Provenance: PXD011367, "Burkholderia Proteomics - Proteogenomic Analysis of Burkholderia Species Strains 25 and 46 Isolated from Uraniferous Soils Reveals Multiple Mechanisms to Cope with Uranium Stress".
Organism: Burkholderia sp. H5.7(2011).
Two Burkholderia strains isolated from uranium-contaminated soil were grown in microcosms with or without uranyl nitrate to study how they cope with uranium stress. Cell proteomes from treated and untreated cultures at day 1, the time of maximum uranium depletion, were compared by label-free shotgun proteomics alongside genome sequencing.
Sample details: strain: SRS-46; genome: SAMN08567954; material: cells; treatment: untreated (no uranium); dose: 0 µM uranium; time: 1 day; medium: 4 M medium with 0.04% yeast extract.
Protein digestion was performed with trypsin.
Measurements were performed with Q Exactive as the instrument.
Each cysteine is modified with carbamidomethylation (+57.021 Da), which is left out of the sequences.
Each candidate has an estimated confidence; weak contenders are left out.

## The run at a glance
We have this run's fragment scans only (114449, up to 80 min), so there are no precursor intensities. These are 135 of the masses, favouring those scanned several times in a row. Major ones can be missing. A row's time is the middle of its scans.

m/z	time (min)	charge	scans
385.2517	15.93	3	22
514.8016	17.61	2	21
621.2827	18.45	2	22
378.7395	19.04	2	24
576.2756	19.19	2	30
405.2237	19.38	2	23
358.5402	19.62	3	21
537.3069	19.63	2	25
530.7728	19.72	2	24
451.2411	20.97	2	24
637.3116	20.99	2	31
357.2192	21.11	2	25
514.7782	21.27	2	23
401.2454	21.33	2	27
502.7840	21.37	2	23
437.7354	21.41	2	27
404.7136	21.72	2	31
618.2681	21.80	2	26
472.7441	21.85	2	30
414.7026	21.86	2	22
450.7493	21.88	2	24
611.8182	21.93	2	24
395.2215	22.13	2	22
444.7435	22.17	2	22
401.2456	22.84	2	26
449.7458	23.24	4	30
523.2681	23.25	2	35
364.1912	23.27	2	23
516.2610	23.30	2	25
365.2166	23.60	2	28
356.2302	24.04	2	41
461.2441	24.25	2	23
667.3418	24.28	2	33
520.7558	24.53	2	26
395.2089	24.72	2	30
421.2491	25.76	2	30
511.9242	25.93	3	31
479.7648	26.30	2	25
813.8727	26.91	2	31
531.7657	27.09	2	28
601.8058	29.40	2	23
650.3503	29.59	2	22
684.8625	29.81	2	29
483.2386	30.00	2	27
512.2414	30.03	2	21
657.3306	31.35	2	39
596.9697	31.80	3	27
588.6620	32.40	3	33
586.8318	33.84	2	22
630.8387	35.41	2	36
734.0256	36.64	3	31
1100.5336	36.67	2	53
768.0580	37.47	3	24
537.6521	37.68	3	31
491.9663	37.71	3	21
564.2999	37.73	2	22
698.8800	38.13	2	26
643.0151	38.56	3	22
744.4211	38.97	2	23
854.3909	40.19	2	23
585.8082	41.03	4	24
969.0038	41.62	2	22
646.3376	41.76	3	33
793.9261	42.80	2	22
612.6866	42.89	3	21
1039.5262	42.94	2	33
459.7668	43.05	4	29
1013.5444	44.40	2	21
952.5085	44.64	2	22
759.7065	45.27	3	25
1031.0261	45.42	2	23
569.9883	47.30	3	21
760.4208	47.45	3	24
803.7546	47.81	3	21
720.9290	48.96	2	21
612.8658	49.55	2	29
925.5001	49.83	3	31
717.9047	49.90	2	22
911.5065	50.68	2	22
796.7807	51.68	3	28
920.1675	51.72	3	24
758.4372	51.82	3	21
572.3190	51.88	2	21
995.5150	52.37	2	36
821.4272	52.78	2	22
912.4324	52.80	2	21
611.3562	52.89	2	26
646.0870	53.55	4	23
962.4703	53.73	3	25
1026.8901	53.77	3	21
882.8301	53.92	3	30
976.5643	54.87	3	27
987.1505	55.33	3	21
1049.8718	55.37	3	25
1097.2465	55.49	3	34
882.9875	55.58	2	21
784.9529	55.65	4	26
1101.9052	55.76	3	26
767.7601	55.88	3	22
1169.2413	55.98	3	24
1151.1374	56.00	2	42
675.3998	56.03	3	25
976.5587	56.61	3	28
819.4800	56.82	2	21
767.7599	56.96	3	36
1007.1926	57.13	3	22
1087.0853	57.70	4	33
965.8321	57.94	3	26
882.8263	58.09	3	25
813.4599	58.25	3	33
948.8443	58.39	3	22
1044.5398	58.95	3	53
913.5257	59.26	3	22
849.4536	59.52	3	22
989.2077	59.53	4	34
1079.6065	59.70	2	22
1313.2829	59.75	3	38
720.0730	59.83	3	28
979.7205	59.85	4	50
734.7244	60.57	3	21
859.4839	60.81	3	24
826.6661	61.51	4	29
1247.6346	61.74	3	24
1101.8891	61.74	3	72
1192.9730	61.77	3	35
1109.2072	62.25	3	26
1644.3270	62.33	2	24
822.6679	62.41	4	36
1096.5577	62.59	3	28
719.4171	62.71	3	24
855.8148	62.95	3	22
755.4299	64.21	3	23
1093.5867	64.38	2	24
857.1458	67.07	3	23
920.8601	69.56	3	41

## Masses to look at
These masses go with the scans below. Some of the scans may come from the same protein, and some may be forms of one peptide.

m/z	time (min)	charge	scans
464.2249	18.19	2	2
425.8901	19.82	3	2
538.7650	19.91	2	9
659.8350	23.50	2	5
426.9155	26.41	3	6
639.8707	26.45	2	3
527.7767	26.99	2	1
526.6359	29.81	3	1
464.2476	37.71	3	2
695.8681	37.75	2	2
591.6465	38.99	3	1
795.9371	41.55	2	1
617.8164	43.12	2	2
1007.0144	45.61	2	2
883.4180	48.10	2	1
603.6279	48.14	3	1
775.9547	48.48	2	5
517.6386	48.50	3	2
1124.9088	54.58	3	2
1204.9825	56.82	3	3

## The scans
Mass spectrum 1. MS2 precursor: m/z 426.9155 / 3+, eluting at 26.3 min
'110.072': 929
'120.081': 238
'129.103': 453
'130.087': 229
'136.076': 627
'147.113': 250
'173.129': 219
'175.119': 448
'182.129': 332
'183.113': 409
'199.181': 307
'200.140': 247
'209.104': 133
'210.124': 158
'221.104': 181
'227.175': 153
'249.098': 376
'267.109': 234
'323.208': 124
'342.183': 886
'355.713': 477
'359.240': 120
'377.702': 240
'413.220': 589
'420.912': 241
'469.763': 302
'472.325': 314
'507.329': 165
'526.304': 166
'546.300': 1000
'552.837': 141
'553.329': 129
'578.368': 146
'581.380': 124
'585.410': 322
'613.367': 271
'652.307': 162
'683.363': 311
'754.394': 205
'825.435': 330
Peptide: QVLIAAHGNSLR
Estimated confidence: 99%
Peak assignments: {"110.07": "H immonium", "175.12": "y1", "199.18": "int. LI-CO", "200.14": "a2", "209.10": "int. AH", "210.12": "b2-H2O", "227.18": "int. LI", "323.21": "b3-H2O", "342.18": "y6²⁺", "377.70": "y7²⁺", "413.22": "y8²⁺", "420.91": "parent-H2O³⁺", "469.76": "y9²⁺", "507.33": "b5-H2O", "526.30": "y10²⁺", "546.30": "y5", "578.37": "b6-H2O", "683.36": "y6", "754.39": "y7", "825.44": "y8"}

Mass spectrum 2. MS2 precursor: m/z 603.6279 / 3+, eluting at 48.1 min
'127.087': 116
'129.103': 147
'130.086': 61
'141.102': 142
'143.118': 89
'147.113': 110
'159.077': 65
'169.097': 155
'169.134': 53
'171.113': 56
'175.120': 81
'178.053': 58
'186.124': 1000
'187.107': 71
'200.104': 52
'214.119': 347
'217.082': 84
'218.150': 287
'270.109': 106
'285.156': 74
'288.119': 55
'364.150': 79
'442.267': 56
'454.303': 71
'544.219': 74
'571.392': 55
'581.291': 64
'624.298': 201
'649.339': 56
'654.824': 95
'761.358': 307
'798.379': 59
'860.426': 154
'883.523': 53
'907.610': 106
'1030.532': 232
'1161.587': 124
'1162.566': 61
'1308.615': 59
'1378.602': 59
Peptide: NVASEFMGLVHGAYDAK
Estimated confidence: 99%
Peak assignments: {"129.10": "y1-H2O", "130.09": "y1-NH3", "143.12": "int. VA-CO", "147.11": "y1", "159.08": "int. AS", "171.11": "int. VA", "186.12": "a2", "214.12": "b2", "217.08": "int. SE", "218.15": "y2", "270.11": "int. ASE-H2O", "285.16": "b3", "288.12": "int. ASE", "364.15": "int. SEF", "581.29": "y11²⁺", "624.30": "y6", "654.82": "y12²⁺", "761.36": "y7", "798.38": "y15²⁺", "860.43": "y8", "1030.53": "y10"}

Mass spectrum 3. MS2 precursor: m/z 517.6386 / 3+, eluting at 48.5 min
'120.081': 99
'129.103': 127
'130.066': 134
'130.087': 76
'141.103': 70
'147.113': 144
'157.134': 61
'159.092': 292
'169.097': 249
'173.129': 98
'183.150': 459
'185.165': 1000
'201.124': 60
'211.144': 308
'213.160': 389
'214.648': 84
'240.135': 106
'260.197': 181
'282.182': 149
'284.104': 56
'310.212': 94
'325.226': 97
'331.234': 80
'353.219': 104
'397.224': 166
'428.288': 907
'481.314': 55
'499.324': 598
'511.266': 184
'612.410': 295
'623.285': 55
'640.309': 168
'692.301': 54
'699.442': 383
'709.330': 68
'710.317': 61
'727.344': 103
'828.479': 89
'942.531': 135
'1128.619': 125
Peptide: VLPLWNESIAPAIK
Estimated confidence: 99%
Peak assignments: {"129.10": "y1-H2O", "130.09": "y1-NH3", "141.10": "int. AP-CO", "147.11": "y1", "159.09": "W immonium", "169.10": "int. AP", "173.13": "int. SI-CO", "183.15": "int. LP-CO", "185.17": "a2", "201.12": "int. SI", "211.14": "int. LP", "213.16": "b2", "214.65": "y4²⁺", "240.14": "int. APA", "260.20": "y2", "282.18": "int. IAP", "310.21": "b3", "331.23": "y3", "353.22": "int. IAPA", "397.22": "int. PLW", "428.29": "y4", "499.32": "y5", "511.27": "int. PLWN", "612.41": "y6", "640.31": "int. PLWNE", "699.44": "y7", "727.34": "int. PLWNES", "828.48": "y8", "942.53": "y9", "1128.62": "y10"}

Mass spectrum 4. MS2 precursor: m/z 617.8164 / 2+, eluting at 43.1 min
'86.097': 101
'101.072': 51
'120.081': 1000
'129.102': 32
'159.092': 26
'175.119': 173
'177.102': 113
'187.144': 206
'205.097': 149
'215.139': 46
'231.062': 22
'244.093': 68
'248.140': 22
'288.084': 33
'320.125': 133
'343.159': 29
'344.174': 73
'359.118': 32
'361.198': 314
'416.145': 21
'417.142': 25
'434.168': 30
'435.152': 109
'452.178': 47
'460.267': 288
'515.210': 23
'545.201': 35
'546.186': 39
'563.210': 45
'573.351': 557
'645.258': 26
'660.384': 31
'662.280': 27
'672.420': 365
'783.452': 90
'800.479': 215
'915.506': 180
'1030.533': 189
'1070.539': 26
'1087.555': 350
Peptide: FGDDQVLVWR
Estimated confidence: 99%
Peak assignments: {"86.10": "L/I immonium", "101.07": "Q immonium", "120.08": "F immonium", "159.09": "W immonium", "175.12": "y1", "177.10": "a2", "205.10": "b2", "231.06": "int. DD", "244.09": "int. DQ", "288.08": "int. GDD", "320.13": "b3", "344.17": "y2-NH3", "359.12": "int. DDQ", "361.20": "y2", "416.15": "int. GDDQ", "417.14": "b4-H2O", "435.15": "b4", "460.27": "y3", "545.20": "b5-H2O", "546.19": "b5-NH3", "563.21": "b5", "573.35": "y4", "645.26": "b6-NH3", "662.28": "b6", "672.42": "y5", "783.45": "y6-NH3", "800.48": "y6", "915.51": "y7", "1030.53": "y8", "1087.56": "y9"}

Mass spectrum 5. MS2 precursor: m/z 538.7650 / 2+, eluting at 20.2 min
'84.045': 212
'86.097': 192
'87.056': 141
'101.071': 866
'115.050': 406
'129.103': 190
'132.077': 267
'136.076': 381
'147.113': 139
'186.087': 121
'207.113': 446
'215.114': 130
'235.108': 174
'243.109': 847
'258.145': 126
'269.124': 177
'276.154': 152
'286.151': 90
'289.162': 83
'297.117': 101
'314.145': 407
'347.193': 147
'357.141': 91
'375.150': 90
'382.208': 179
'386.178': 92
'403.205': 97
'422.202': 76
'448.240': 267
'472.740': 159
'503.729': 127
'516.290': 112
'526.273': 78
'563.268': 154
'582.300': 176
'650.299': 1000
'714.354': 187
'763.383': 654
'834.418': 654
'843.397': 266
Peptide: GGQAISDTAEK
Estimated confidence: 99%
Peak assignments: {"84.05": "E-H2O immonium", "86.10": "L/I immonium", "87.06": "a2", "101.07": "Q immonium", "115.05": "b2", "129.10": "y1-H2O", "147.11": "y1", "186.09": "int. GQ", "215.11": "a3", "243.11": "b3", "258.15": "y2-H2O", "276.15": "y2", "286.15": "a4", "297.12": "b4-NH3", "314.15": "b4", "347.19": "y3", "375.15": "int. SDTA", "448.24": "y4", "472.74": "y9-H2O²⁺", "563.27": "y5", "650.30": "y6", "763.38": "y7", "834.42": "y8"}

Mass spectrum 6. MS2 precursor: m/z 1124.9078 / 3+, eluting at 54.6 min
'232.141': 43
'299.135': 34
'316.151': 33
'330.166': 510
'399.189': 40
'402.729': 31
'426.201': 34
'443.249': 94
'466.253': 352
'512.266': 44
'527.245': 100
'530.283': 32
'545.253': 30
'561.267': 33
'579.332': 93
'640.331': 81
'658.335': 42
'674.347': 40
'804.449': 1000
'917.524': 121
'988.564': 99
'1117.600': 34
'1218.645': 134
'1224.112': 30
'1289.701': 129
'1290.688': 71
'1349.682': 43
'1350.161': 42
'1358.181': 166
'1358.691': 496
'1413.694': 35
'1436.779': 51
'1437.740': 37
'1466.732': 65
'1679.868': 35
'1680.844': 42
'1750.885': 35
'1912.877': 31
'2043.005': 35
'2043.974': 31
Peptide: TLDLSKPATAGYLSGFANEFATEALPGALPHGR
Estimated confidence: 99%
Peak assignments: {"232.14": "y2", "316.15": "int. DLS", "330.17": "b3", "402.73": "y8²⁺", "443.25": "b4", "466.25": "y4", "512.27": "b5-H2O", "530.28": "b5", "561.27": "int. PATAGY", "579.33": "y5", "804.45": "y8", "917.52": "y9", "988.56": "y10", "1117.60": "y11", "1218.65": "b12", "1289.70": "y13", "1349.68": "y27-NH3²⁺", "1358.18": "y27²⁺", "1358.69": "y27²⁺ isotope", "1413.69": "y28-NH3²⁺", "1436.78": "y14", "1679.87": "y16", "1750.89": "y17"}

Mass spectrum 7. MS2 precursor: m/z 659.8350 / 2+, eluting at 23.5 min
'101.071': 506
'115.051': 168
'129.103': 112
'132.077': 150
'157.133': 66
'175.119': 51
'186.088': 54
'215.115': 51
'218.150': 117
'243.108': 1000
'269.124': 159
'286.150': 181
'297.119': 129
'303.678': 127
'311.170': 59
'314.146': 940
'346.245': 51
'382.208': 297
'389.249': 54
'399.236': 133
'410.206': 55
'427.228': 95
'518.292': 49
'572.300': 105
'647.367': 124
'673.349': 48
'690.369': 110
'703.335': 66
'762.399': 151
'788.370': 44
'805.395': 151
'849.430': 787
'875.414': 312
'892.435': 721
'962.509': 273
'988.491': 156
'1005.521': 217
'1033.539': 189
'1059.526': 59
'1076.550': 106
Relative to scan 5, the neutral mass is about 242.14 Da heavier. Recurring here: scan 5's b2, b3 and b4. Moved by the same mass: that scan's y1 to 389.25 (y3 here), y2 to 518.29 (y4 here), y4 to 690.37 (y6 here), y5 to 805.40 (y7 here), y6 to 892.44 (y8 here).
Peptide: GGQAISDTAEK[+43.0058]AK
Estimated confidence: 90%
Peak assignments: {"101.07": "Q immonium", "115.05": "b2", "129.10": "y1-H2O", "186.09": "int. GQ", "215.12": "a3", "218.15": "y2", "243.11": "b3", "286.15": "a4", "297.12": "b4-NH3", "314.15": "b4", "389.25": "y3", "399.24": "a5", "410.21": "b5-NH3", "427.23": "b5", "518.29": "y4", "572.30": "y5-NH3", "673.35": "y6-NH3", "690.37": "y6", "788.37": "y7-NH3", "805.40": "y7", "875.41": "y8-NH3", "892.44": "y8", "988.49": "y9-NH3", "1005.52": "y9", "1059.53": "y10-NH3", "1076.55": "y10"}

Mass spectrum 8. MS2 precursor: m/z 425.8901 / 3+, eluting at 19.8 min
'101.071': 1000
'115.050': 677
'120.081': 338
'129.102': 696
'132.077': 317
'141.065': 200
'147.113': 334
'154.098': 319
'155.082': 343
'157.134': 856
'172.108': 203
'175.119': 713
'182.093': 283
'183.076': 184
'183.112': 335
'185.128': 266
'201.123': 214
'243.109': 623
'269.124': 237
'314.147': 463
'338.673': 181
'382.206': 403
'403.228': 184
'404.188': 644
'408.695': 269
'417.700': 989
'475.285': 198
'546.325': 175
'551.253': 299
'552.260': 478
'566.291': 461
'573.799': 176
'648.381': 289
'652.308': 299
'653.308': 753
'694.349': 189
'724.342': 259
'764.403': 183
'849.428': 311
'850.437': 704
Against scan 7, this peptide measures about 43.01 Da lighter. Recurring here: scan 7's b2, b3 and b4. Moved by the same mass: scan 7's y4 to 475.29, y8 to 849.43.
Peptide: GGQAISDTAEKAK
Estimated confidence: 99%
Peak assignments: {"101.07": "Q immonium", "115.05": "b2", "129.10": "y1-H2O", "147.11": "y1", "201.12": "y2-NH3", "243.11": "b3", "314.15": "b4", "475.29": "y4", "546.33": "y5", "849.43": "y8"}

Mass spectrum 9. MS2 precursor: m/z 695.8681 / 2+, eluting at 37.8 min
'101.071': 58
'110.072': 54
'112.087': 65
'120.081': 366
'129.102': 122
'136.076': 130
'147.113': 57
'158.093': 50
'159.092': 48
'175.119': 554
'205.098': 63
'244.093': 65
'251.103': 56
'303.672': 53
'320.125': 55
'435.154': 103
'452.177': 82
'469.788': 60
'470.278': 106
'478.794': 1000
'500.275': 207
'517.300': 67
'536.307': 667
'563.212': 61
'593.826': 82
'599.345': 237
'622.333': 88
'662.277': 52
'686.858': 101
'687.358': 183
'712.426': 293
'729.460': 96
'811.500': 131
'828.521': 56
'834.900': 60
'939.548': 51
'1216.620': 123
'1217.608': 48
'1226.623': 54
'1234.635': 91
Against scan 4, the neutral mass is about 156.10 Da heavier. Recurring here: scan 4's b2, b3, b4, b5, b6 and y1. Moved by the same mass: scan 4's y2 to 517.30 (y3 here), y4 to 729.46 (y5 here), y5 to 828.52 (y6 here).
Peptide: FGDDQVLVWRR
Estimated confidence: 99%
Peak assignments: {"101.07": "Q immonium", "112.09": "R-NH3 immonium", "120.08": "F immonium", "158.09": "y1-NH3", "159.09": "W immonium", "175.12": "y1", "205.10": "b2", "244.09": "int. DQ", "320.13": "b3", "435.15": "b4", "470.28": "y7-NH3²⁺", "478.79": "y7²⁺", "500.28": "y3-NH3", "517.30": "y3", "536.31": "y8²⁺", "563.21": "b5", "593.83": "y9²⁺", "599.35": "y4-NH3", "622.33": "y10²⁺", "662.28": "b6", "686.86": "parent-H2O²⁺", "687.36": "parent-NH3²⁺", "712.43": "y5-NH3", "729.46": "y5", "811.50": "y6-NH3", "828.52": "y6", "939.55": "y7-NH3", "1216.62": "b10", "1226.62": "y10-NH3"}

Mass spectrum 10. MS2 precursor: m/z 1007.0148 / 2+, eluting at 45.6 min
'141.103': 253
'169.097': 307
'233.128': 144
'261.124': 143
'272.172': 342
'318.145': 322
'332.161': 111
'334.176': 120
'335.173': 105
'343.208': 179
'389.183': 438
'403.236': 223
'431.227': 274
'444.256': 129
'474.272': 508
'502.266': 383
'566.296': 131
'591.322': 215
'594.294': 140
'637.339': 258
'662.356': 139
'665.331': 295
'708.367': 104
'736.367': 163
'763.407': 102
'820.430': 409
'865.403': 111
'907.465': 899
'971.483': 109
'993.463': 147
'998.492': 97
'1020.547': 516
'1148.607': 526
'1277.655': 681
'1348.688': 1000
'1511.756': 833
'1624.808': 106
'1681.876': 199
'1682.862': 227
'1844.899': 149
Peptide: APYGLYAEQLSGTAFTAPR
Estimated confidence: 99%
Peak assignments: {"141.10": "a2", "169.10": "b2", "233.13": "int. PY-CO", "261.12": "int. PY", "272.17": "y2", "318.15": "int. PYG", "332.16": "b3", "334.18": "int. YGL", "343.21": "y3", "389.18": "b4", "431.23": "int. PYGL", "444.26": "y4", "474.27": "a5", "502.27": "b5", "566.30": "y11-NH3²⁺", "591.32": "y5", "594.29": "int. PYGLY", "637.34": "a6", "662.36": "y6", "665.33": "b6", "708.37": "a7", "736.37": "b7", "763.41": "y7", "820.43": "y8", "865.40": "b8", "907.47": "y9", "971.48": "y18²⁺", "993.46": "b9", "998.49": "parent-NH3²⁺", "1020.55": "y10", "1148.61": "y11", "1277.66": "y12", "1348.69": "y13", "1511.76": "y14", "1624.81": "y15", "1681.88": "y16", "1844.90": "y17"}

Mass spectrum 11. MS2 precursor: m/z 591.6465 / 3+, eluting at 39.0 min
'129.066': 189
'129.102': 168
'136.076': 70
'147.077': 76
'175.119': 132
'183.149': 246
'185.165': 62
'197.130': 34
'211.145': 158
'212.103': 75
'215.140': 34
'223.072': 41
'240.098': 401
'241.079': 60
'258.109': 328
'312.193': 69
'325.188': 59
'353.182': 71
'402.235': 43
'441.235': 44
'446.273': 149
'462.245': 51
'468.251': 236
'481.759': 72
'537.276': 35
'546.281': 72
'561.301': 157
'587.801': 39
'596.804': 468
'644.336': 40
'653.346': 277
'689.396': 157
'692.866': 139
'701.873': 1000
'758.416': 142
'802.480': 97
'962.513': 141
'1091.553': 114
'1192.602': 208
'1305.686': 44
Peptide: EQLPLTECLKDTVAR
Estimated confidence: 99%
Peak assignments: {"175.12": "y1", "183.15": "int. LP-CO", "197.13": "int. LT-H2O", "211.15": "int. LP", "215.14": "int. LT", "240.10": "b2-H2O", "241.08": "b2-NH3", "258.11": "b2", "312.19": "int. PLT", "353.18": "b3-H2O", "441.24": "int. PLTE", "446.27": "y4", "468.25": "b4", "481.76": "y8²⁺", "537.28": "y9-H2O²⁺", "546.28": "y9²⁺", "561.30": "y5", "587.80": "y10-H2O²⁺", "596.80": "y10²⁺", "644.34": "y11-H2O²⁺", "653.35": "y11²⁺", "689.40": "y6", "692.87": "y12-H2O²⁺", "701.87": "y12²⁺", "758.42": "y13²⁺", "802.48": "y7", "962.51": "y8", "1091.55": "y9", "1192.60": "y10", "1305.69": "y11"}

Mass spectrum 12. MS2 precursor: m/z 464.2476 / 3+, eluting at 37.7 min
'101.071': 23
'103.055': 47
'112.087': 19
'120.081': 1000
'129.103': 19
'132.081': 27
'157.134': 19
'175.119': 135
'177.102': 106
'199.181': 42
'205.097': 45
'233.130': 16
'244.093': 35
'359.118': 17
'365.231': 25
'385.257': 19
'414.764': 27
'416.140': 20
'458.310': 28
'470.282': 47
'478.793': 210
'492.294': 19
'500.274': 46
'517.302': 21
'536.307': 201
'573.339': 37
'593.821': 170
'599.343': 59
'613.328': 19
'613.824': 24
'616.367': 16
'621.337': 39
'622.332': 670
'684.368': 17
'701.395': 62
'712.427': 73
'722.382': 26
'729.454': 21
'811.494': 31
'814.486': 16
The same neutral mass as scan 9, in a different charge state and at about the same time. Recurring here: that scan's b2, y1, y3, y5, y7²⁺, y8²⁺, y9²⁺ and y10²⁺.
Peptide: FGDDQVLVWRR
Estimated confidence: 99%
Peak assignments: {"101.07": "Q immonium", "112.09": "R-NH3 immonium", "120.08": "F immonium", "175.12": "y1", "177.10": "a2", "205.10": "b2", "244.09": "int. DQ", "359.12": "int. DDQ", "365.23": "y5²⁺", "414.76": "y6²⁺", "416.14": "int. GDDQ", "470.28": "y7-NH3²⁺", "478.79": "y7²⁺", "500.27": "y3-NH3", "517.30": "y3", "536.31": "y8²⁺", "593.82": "y9²⁺", "599.34": "y4-NH3", "613.33": "y10-H2O²⁺", "613.82": "y10-NH3²⁺", "616.37": "y4", "622.33": "y10²⁺", "712.43": "y5-NH3", "729.45": "y5", "811.49": "y6-NH3"}

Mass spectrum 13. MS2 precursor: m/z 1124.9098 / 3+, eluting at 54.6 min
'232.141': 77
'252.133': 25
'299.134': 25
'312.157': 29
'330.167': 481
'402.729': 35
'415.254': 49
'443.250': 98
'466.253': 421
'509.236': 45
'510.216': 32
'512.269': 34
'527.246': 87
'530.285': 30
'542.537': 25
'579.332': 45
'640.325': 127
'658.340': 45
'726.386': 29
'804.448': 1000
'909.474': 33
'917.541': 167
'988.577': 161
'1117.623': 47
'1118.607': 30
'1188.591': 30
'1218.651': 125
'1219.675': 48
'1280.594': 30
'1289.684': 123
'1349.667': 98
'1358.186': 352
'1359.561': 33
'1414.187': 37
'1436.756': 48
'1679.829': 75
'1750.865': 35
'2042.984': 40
The same precursor as scan 6 and at about the same time. The peaks in common include scan 6's y8²⁺, y9, y10, y11, y13, y14, y17 and y27²⁺.
Peptide: TLDLSKPATAGYLSGFANEFATEALPGALPHGR
Estimated confidence: 99%
Peak assignments: {"232.14": "y2", "312.16": "b3-H2O", "330.17": "b3", "402.73": "y8²⁺", "415.25": "a4", "443.25": "b4", "466.25": "y4", "512.27": "b5-H2O", "530.29": "b5", "579.33": "y5", "804.45": "y8", "917.54": "y9", "988.58": "y10", "1117.62": "y11", "1218.65": "b12", "1289.68": "y13", "1349.67": "y27-NH3²⁺", "1358.19": "y27²⁺", "1436.76": "y14", "1679.83": "y16", "1750.87": "y17"}

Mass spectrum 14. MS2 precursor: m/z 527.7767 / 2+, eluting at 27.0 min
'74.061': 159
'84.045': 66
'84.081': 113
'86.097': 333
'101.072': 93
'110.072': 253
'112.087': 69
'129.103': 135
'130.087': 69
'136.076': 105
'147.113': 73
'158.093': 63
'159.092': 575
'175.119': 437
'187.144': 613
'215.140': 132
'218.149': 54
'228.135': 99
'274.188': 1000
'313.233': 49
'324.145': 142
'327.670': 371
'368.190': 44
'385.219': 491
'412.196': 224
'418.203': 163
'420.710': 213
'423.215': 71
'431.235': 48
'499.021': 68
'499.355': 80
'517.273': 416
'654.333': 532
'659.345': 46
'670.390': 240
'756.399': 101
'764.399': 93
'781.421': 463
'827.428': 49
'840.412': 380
Peptide: TLWHVQDR
Estimated confidence: 99%
Peak assignments: {"74.06": "a1", "84.05": "Q-NH3 immonium", "86.10": "L/I immonium", "101.07": "Q immonium", "110.07": "H immonium", "112.09": "R-NH3 immonium", "158.09": "y1-NH3", "159.09": "W immonium", "175.12": "y1", "187.14": "a2", "215.14": "b2", "228.14": "int. VQ", "324.15": "int. WH", "327.67": "y5²⁺", "412.20": "y6-NH3²⁺", "418.20": "y3", "420.71": "y6²⁺", "423.22": "int. WHV", "517.27": "y4", "654.33": "y5", "840.41": "y6"}

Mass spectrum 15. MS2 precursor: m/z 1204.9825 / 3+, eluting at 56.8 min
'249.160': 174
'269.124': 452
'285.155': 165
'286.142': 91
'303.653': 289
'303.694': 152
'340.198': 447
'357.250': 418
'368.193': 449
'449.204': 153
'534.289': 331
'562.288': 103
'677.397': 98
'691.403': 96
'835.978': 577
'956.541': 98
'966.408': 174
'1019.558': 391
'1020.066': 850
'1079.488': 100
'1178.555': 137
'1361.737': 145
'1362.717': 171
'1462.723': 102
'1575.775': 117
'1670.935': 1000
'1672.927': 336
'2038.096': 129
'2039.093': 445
Peptide: YLDGISDSDIVGLNIPNGVPLVYELDENLKPIK
Estimated confidence: 45%
Runners-up: YLDGISDSDIVGLNIPNGVPLVYELDENLKPLK (prob. 45%)
Peak assignments for the first candidate: {"249.16": "a2", "269.12": "int. PNG", "285.16": "int. GLN", "286.14": "int. LDG", "357.25": "y3", "368.19": "int. PNGV", "449.20": "b4", "534.29": "a5", "562.29": "b5", "835.98": "y14²⁺", "956.54": "y8", "966.41": "b9", "1019.56": "y18²⁺", "1020.07": "y18²⁺ isotope", "1079.49": "b10", "1178.56": "b11", "1361.74": "y11", "1462.72": "b14", "1575.78": "b15", "1670.94": "y14", "2038.10": "y18"}

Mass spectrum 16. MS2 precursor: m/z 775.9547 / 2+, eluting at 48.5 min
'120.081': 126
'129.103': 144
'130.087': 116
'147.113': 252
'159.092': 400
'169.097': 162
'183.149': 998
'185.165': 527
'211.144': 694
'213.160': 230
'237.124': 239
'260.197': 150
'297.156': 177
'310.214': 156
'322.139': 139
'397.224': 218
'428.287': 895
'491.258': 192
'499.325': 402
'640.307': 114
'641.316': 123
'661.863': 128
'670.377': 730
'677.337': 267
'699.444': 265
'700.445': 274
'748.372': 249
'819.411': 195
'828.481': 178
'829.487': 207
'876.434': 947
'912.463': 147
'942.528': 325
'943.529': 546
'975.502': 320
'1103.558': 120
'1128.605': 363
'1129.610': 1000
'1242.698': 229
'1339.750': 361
Same neutral mass as scan 3, at another charge and at about the same time. The peaks in common include scan 3's y1, y2, y4, y5, y7, y8, y9 and y10.
Peptide: VLPLWNESIAPAIK
Estimated confidence: 99%
Peak assignments: {"129.10": "y1-H2O", "130.09": "y1-NH3", "147.11": "y1", "159.09": "W immonium", "185.17": "a2", "213.16": "b2", "260.20": "y2", "310.21": "b3", "397.22": "int. PLW", "428.29": "y4", "499.33": "y5", "640.31": "int. PLWNE", "699.44": "y7", "828.48": "y8", "942.53": "y9", "1128.61": "y10"}

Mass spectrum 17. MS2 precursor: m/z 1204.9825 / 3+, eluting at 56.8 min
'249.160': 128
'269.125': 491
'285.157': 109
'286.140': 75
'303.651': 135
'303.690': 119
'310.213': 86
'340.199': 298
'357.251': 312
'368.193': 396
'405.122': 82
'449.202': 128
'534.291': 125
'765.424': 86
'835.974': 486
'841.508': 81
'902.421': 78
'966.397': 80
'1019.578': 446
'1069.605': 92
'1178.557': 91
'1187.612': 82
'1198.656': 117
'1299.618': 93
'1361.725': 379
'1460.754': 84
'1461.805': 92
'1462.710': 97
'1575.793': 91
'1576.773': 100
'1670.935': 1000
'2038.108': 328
Peptide: YLDGISDSDIVGLNIPNGVPLVYELDENLKPIK
Estimated confidence: 45%
Runners-up: YLDGISDSDIVGLNIPNGVPLVYELDENLKPLK (prob. 45%)
Peak assignments for the first candidate: {"249.16": "a2", "269.13": "int. PNG", "285.16": "int. GLN", "286.14": "int. LDG", "310.21": "int. VPL", "357.25": "y3", "368.19": "int. PNGV", "405.12": "int. SDSD", "449.20": "b4", "835.97": "y14²⁺", "841.51": "y7", "966.40": "b9", "1019.58": "y18²⁺", "1069.61": "y9", "1178.56": "b11", "1198.66": "y10", "1361.73": "y11", "1462.71": "b14", "1575.79": "b15", "1670.94": "y14", "2038.11": "y18"}

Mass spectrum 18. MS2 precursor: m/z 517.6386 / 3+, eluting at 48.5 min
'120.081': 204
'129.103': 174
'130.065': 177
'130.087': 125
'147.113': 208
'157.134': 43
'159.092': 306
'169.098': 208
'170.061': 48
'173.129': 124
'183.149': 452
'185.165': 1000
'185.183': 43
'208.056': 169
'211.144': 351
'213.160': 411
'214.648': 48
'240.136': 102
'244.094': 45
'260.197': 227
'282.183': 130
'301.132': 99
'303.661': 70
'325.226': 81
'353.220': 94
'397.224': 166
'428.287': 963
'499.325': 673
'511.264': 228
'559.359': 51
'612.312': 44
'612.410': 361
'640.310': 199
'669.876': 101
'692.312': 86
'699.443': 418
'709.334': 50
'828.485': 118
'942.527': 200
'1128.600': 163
The same precursor as scan 3 and at about the same time. The peaks in common include that scan's y4, y4²⁺, y5, y6, y7, y8, y9 and y10.
Peptide: VLPLWNESIAPAIK
Estimated confidence: 99%
Peak assignments: {"129.10": "y1-H2O", "130.09": "y1-NH3", "147.11": "y1", "159.09": "W immonium", "169.10": "int. AP", "183.15": "int. LP-CO", "185.17": "a2", "211.14": "int. LP", "213.16": "b2", "214.65": "y4²⁺", "240.14": "int. APA", "244.09": "int. NE", "260.20": "y2", "282.18": "int. IAP", "301.13": "int. WN", "353.22": "int. IAPA", "397.22": "int. PLW", "428.29": "y4", "499.33": "y5", "511.26": "int. PLWN", "612.41": "y6", "640.31": "int. PLWNE", "669.88": "y12²⁺", "699.44": "y7", "828.49": "y8", "942.53": "y9", "1128.60": "y10"}

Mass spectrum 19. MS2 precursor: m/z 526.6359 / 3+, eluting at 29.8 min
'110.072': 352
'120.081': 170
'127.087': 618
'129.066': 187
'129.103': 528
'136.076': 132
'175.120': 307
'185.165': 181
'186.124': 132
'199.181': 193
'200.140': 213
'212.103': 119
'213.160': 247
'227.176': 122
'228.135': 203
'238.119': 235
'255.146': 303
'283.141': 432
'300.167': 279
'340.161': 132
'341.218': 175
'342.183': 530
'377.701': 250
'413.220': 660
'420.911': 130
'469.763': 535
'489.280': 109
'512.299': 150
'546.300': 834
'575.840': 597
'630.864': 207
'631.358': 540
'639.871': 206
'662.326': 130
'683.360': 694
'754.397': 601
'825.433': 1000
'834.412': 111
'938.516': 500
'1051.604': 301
Against scan 1, the neutral mass is about 299.16 Da heavier. The peaks in common include that scan's y5, y6, y6²⁺, y7, y7²⁺, y8, y8²⁺ and y9²⁺.
Peptide: AGK[+43.0058]QVLIAAHGNSLR
Estimated confidence: 90%
Peak assignments: {"110.07": "H immonium", "129.07": "b2", "175.12": "y1", "185.17": "int. VL-CO", "199.18": "int. LI-CO", "200.14": "int. QV-CO", "213.16": "int. VL", "227.18": "int. LI", "228.14": "int. QV", "255.15": "b5-H2O²⁺", "283.14": "b3-NH3", "300.17": "b3", "341.22": "int. QVL", "342.18": "y6²⁺", "377.70": "y7²⁺", "413.22": "y8²⁺", "469.76": "y9²⁺", "489.28": "y4", "546.30": "y5", "575.84": "y11²⁺", "630.86": "y12-H2O²⁺", "631.36": "y12-NH3²⁺", "639.87": "y12²⁺", "683.36": "y6", "754.40": "y7", "825.43": "y8", "938.52": "y9", "1051.60": "y10"}

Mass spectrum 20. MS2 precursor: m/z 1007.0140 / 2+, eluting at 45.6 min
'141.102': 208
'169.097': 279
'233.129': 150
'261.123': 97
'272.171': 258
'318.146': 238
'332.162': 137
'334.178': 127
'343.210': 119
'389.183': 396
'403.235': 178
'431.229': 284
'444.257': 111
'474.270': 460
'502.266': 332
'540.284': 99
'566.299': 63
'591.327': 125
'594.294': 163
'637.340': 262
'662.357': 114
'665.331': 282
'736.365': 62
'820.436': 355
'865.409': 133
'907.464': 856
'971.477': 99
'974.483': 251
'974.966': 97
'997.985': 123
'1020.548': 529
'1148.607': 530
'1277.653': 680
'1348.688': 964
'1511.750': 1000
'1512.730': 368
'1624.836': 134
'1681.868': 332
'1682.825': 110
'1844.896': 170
Same precursor as scan 10 and at about the same time. Shared peaks include scan 10's y9, y10, y11, y12, y13, y14, y15 and y16.
Peptide: APYGLYAEQLSGTAFTAPR
Estimated confidence: 99%
Peak assignments: {"141.10": "a2", "169.10": "b2", "233.13": "int. PY-CO", "261.12": "int. PY", "272.17": "y2", "318.15": "int. PYG", "332.16": "b3", "334.18": "int. YGL", "343.21": "y3", "389.18": "b4", "431.23": "int. PYGL", "444.26": "y4", "474.27": "a5", "502.27": "b5", "566.30": "y11-NH3²⁺", "591.33": "y5", "594.29": "int. PYGLY", "637.34": "a6", "662.36": "y6", "665.33": "b6", "736.37": "b7", "820.44": "y8", "865.41": "b8", "907.46": "y9", "1020.55": "y10", "1148.61": "y11", "1277.65": "y12", "1348.69": "y13", "1511.75": "y14", "1624.84": "y15", "1681.87": "y16"}

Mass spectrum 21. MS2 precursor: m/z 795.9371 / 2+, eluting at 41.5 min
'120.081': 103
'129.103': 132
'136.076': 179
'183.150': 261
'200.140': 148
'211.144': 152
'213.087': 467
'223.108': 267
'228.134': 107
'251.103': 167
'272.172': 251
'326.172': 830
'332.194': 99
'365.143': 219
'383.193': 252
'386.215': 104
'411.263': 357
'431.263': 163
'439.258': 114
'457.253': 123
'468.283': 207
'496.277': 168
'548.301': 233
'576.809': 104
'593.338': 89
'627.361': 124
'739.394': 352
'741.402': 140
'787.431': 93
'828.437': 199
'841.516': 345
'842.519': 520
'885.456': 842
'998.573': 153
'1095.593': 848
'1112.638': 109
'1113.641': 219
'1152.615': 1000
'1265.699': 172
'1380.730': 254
Peptide: LPDLGPIGSNGLANPR
Estimated confidence: 99%
Peak assignments: {"183.15": "a2", "211.14": "b2", "213.09": "int. PD", "272.17": "y2", "326.17": "b3", "383.19": "int. PDLG", "386.22": "y3", "411.26": "a4", "439.26": "b4", "457.25": "y4", "468.28": "a5", "496.28": "b5", "548.30": "y11²⁺", "576.81": "y12²⁺", "627.36": "y6", "739.39": "y15²⁺", "741.40": "y7", "828.44": "y8", "885.46": "y9", "1095.59": "y11", "1152.62": "y12", "1265.70": "y13", "1380.73": "y14"}
Probable second peptide in the scan: SYNIDGVPTIVVQGK (2+), giving b2 251.10, y3 332.19, y4 431.26, y8 841.52, y11 1112.64

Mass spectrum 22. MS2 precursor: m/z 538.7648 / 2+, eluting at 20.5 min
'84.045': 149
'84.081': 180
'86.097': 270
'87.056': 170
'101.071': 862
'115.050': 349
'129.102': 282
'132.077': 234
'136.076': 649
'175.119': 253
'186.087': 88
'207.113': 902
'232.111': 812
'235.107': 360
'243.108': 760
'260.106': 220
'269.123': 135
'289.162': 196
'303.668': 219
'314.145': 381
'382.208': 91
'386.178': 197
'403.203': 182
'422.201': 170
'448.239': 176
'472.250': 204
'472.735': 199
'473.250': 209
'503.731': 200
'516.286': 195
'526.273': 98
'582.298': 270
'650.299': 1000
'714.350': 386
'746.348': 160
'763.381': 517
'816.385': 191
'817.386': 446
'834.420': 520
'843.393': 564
Same precursor as scan 5 and at about the same time. Shared peaks include scan 5's b2, b3, b4, y4, y6, y7 and y8.
Peptide: GGQAISDTAEK
Estimated confidence: 99%
Peak assignments: {"84.05": "E-H2O immonium", "84.08": "K-NH3 immonium", "86.10": "L/I immonium", "87.06": "a2", "101.07": "Q immonium", "115.05": "b2", "129.10": "y1-H2O", "243.11": "b3", "314.15": "b4", "448.24": "y4", "472.74": "y9-H2O²⁺", "650.30": "y6", "746.35": "y7-NH3", "763.38": "y7", "817.39": "y8-NH3", "834.42": "y8"}

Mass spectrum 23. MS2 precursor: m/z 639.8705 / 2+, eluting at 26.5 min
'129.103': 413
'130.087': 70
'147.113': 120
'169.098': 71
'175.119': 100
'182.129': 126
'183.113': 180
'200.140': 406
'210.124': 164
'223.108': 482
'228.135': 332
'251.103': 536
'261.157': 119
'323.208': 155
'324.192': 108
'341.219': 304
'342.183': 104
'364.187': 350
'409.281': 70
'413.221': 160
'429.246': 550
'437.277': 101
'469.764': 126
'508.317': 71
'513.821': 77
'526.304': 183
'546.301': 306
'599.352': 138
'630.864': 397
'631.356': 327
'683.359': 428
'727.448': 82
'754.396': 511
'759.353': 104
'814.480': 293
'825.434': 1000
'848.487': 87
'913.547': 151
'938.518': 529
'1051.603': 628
Same neutral mass as scan 1, at another charge and at about the same time. Shared peaks include scan 1's y5, y6, y6²⁺, y7, y8, y8²⁺, y9²⁺ and y10²⁺.
Peptide: QVLIAAHGNSLR
Estimated confidence: 99%
Peak assignments: {"175.12": "y1", "200.14": "a2", "210.12": "b2-H2O", "228.14": "b2", "323.21": "b3-H2O", "324.19": "b3-NH3", "341.22": "b3", "342.18": "y6²⁺", "413.22": "y8²⁺", "437.28": "b4-NH3", "469.76": "y9²⁺", "508.32": "b5-NH3", "526.30": "y10²⁺", "546.30": "y5", "630.86": "parent-H2O²⁺", "631.36": "parent-NH3²⁺", "683.36": "y6", "754.40": "y7", "825.43": "y8", "938.52": "y9", "1051.60": "y10"}
Probable second peptide in the scan: SYLVSKGIPANK (2+), giving y1 147.11, b2 251.10, y2 261.16, b3 364.19, y4 429.25, y6 599.35, y7 727.45, y8 814.48, b8 848.49, y9 913.55

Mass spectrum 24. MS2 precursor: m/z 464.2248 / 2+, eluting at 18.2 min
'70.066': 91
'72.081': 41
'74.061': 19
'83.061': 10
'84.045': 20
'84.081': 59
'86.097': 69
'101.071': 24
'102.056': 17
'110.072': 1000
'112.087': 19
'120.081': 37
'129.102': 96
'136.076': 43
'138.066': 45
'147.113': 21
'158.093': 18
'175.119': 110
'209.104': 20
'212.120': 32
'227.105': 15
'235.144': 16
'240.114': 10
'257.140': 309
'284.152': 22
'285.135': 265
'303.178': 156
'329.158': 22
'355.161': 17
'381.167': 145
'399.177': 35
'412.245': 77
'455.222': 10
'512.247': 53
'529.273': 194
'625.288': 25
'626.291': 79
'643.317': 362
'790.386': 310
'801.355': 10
Peptide: HFNPEQR
Estimated confidence: 99%
Peak assignments: {"70.07": "P immonium", "84.05": "E-H2O immonium", "101.07": "Q immonium", "102.06": "E immonium", "110.07": "H immonium", "112.09": "R-NH3 immonium", "120.08": "F immonium", "158.09": "y1-NH3", "175.12": "y1", "227.11": "int. PE", "257.14": "a2", "285.14": "b2", "303.18": "y2", "355.16": "int. PEQ", "381.17": "b3-H2O", "399.18": "b3", "455.22": "parent-H2O²⁺", "512.25": "y4-NH3", "529.27": "y4", "626.29": "y5-NH3", "643.32": "y5", "790.39": "y6"}

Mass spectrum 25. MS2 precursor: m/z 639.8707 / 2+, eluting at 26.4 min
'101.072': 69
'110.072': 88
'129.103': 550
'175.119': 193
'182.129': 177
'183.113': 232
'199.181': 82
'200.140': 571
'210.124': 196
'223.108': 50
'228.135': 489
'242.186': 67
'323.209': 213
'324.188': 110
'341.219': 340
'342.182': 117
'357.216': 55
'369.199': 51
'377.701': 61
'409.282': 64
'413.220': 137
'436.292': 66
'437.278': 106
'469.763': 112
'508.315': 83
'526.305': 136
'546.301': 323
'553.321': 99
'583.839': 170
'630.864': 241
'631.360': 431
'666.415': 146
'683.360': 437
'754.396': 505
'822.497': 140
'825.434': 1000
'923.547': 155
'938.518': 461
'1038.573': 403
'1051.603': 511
The same precursor as scan 23 and at about the same time. Recurring here: that scan's y6²⁺, y7, y8, y8²⁺, y9, y9²⁺, y10 and y10²⁺.
Peptide: QVLIAAHGNSLR
Estimated confidence: 99%
Peak assignments: {"101.07": "a1", "110.07": "H immonium", "175.12": "y1", "200.14": "a2", "210.12": "b2-H2O", "228.14": "b2", "323.21": "b3-H2O", "324.19": "b3-NH3", "341.22": "b3", "342.18": "y6²⁺", "377.70": "y7²⁺", "413.22": "y8²⁺", "436.29": "b4-H2O", "437.28": "b4-NH3", "469.76": "y9²⁺", "508.32": "b5-NH3", "526.31": "y10²⁺", "546.30": "y5", "630.86": "parent-H2O²⁺", "631.36": "parent-NH3²⁺", "683.36": "y6", "754.40": "y7", "825.43": "y8", "938.52": "y9", "1051.60": "y10"}
Probable second peptide in the scan: IKDTGVIALGHR (2+), giving b2 242.19, b3 357.22, y3 369.20, y5 553.32, y8 822.50, y9 923.55, y10 1038.57

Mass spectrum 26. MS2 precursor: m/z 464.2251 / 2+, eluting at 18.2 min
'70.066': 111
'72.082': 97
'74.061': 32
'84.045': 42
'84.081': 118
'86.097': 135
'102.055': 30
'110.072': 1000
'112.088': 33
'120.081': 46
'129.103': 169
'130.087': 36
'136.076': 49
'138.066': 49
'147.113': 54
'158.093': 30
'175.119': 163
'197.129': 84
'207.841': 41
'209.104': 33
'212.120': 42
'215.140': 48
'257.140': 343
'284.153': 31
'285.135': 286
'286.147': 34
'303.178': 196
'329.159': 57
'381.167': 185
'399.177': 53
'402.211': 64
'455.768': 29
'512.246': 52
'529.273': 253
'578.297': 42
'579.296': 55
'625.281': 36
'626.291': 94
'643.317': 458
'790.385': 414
The same precursor as scan 24 and at about the same time. The peaks in common include that scan's b2, b3, y1, y2, y4, y5 and y6.
Peptide: HFNPEQR
Estimated confidence: 99%
Peak assignments: {"70.07": "P immonium", "84.05": "E-H2O immonium", "102.06": "E immonium", "110.07": "H immonium", "112.09": "R-NH3 immonium", "120.08": "F immonium", "158.09": "y1-NH3", "175.12": "y1", "257.14": "a2", "285.14": "b2", "303.18": "y2", "381.17": "b3-H2O", "399.18": "b3", "512.25": "y4-NH3", "529.27": "y4", "626.29": "y5-NH3", "643.32": "y5", "790.39": "y6"}

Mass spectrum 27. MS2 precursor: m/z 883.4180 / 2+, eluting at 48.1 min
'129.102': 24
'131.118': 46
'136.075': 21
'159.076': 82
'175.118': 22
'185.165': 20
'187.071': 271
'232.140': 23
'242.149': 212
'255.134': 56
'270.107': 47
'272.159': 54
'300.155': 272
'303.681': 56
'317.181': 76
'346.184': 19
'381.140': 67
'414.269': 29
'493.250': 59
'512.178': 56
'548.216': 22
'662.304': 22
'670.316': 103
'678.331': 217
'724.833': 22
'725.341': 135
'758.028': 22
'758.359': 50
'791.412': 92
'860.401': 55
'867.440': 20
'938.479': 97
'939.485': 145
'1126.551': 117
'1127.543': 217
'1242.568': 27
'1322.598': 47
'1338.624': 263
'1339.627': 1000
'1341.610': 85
Peptide: DALQPDGMFIGQFNGR
Estimated confidence: 99%
Peak assignments: {"159.08": "a2", "175.12": "y1", "187.07": "b2", "232.14": "y2", "242.15": "int. LQ", "270.11": "int. PDG", "272.16": "a3", "300.16": "b3", "346.18": "y3", "493.25": "y4", "548.22": "int. PDGMF", "678.33": "y6", "724.83": "y13-H2O²⁺", "791.41": "y7", "938.48": "y8", "1126.55": "y10", "1338.62": "y12"}

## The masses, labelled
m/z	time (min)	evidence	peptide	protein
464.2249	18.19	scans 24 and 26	HFNPEQR	hmgA
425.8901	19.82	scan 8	GGQAISDTAEKAK	Entericidin A/B (A0A117VVW9)
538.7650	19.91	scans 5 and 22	GGQAISDTAEK	Entericidin A/B (A0A117VVW9)
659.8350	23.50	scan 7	GGQAISDTAEK[+43.0058]AK	Entericidin A/B (A0A117VVW9)
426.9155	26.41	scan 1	QVLIAAHGNSLR	gpmA
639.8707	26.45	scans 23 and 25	QVLIAAHGNSLR	gpmA
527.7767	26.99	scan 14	TLWHVQDR	gpmA
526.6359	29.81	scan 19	AGK[+43.0058]QVLIAAHGNSLR	gpmA
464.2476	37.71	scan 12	FGDDQVLVWRR	gpmA
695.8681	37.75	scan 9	FGDDQVLVWRR	gpmA
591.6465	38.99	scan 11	EQLPLTECLKDTVAR	gpmA
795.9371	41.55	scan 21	LPDLGPIGSNGLANPR	hmgA
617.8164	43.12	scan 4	FGDDQVLVWR	gpmA
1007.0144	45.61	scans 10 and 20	APYGLYAEQLSGTAFTAPR	hmgA
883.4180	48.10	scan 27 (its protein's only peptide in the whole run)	DALQPDGMFIGQFNGR	HIT family hydrolase (A0ABD4E4W4) (rests on one peptide)
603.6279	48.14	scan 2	NVASEFMGLVHGAYDAK	hmgA
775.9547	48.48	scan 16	VLPLWNESIAPAIK	a variant or close relative of gpmA
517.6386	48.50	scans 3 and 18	VLPLWNESIAPAIK	a variant or close relative of gpmA
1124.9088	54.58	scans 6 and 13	TLDLSKPATAGYLSGFANEFATEALPGALPHGR	hmgA
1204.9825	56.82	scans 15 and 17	YLDGISDSDIVGLNIPNGVPLVYELDENLKPIK (I or L uncertain)	gpmA

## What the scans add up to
- Scans 1, 3, 4, 9, 11, 12, 14, 15, 16, 17, 18, 19, 23 and 25: 8 peptides of 2,3-bisphosphoglycerate-dependent phosphoglycerate mutase (gpmA, A0A0J5WZM1, Burkholderia cepacia) or of its close relatives.
- Scans 2, 6, 10, 13, 20, 21, 24 and 26: 5 peptides of Homogentisate 1,2-dioxygenase (hmgA, A0AAU8U9F9, Burkholderia ubonensis). These scans cover residues 2-34, 40-58, 218-233, 343-359 and 438-444 of its 444 residues.
- Scans 5, 7, 8 and 22: 2 peptides of Entericidin A/B (C5615_27605, A0A117VVW9, Burkholderia cepacia). These scans cover residues 32-44 of its 44 residues.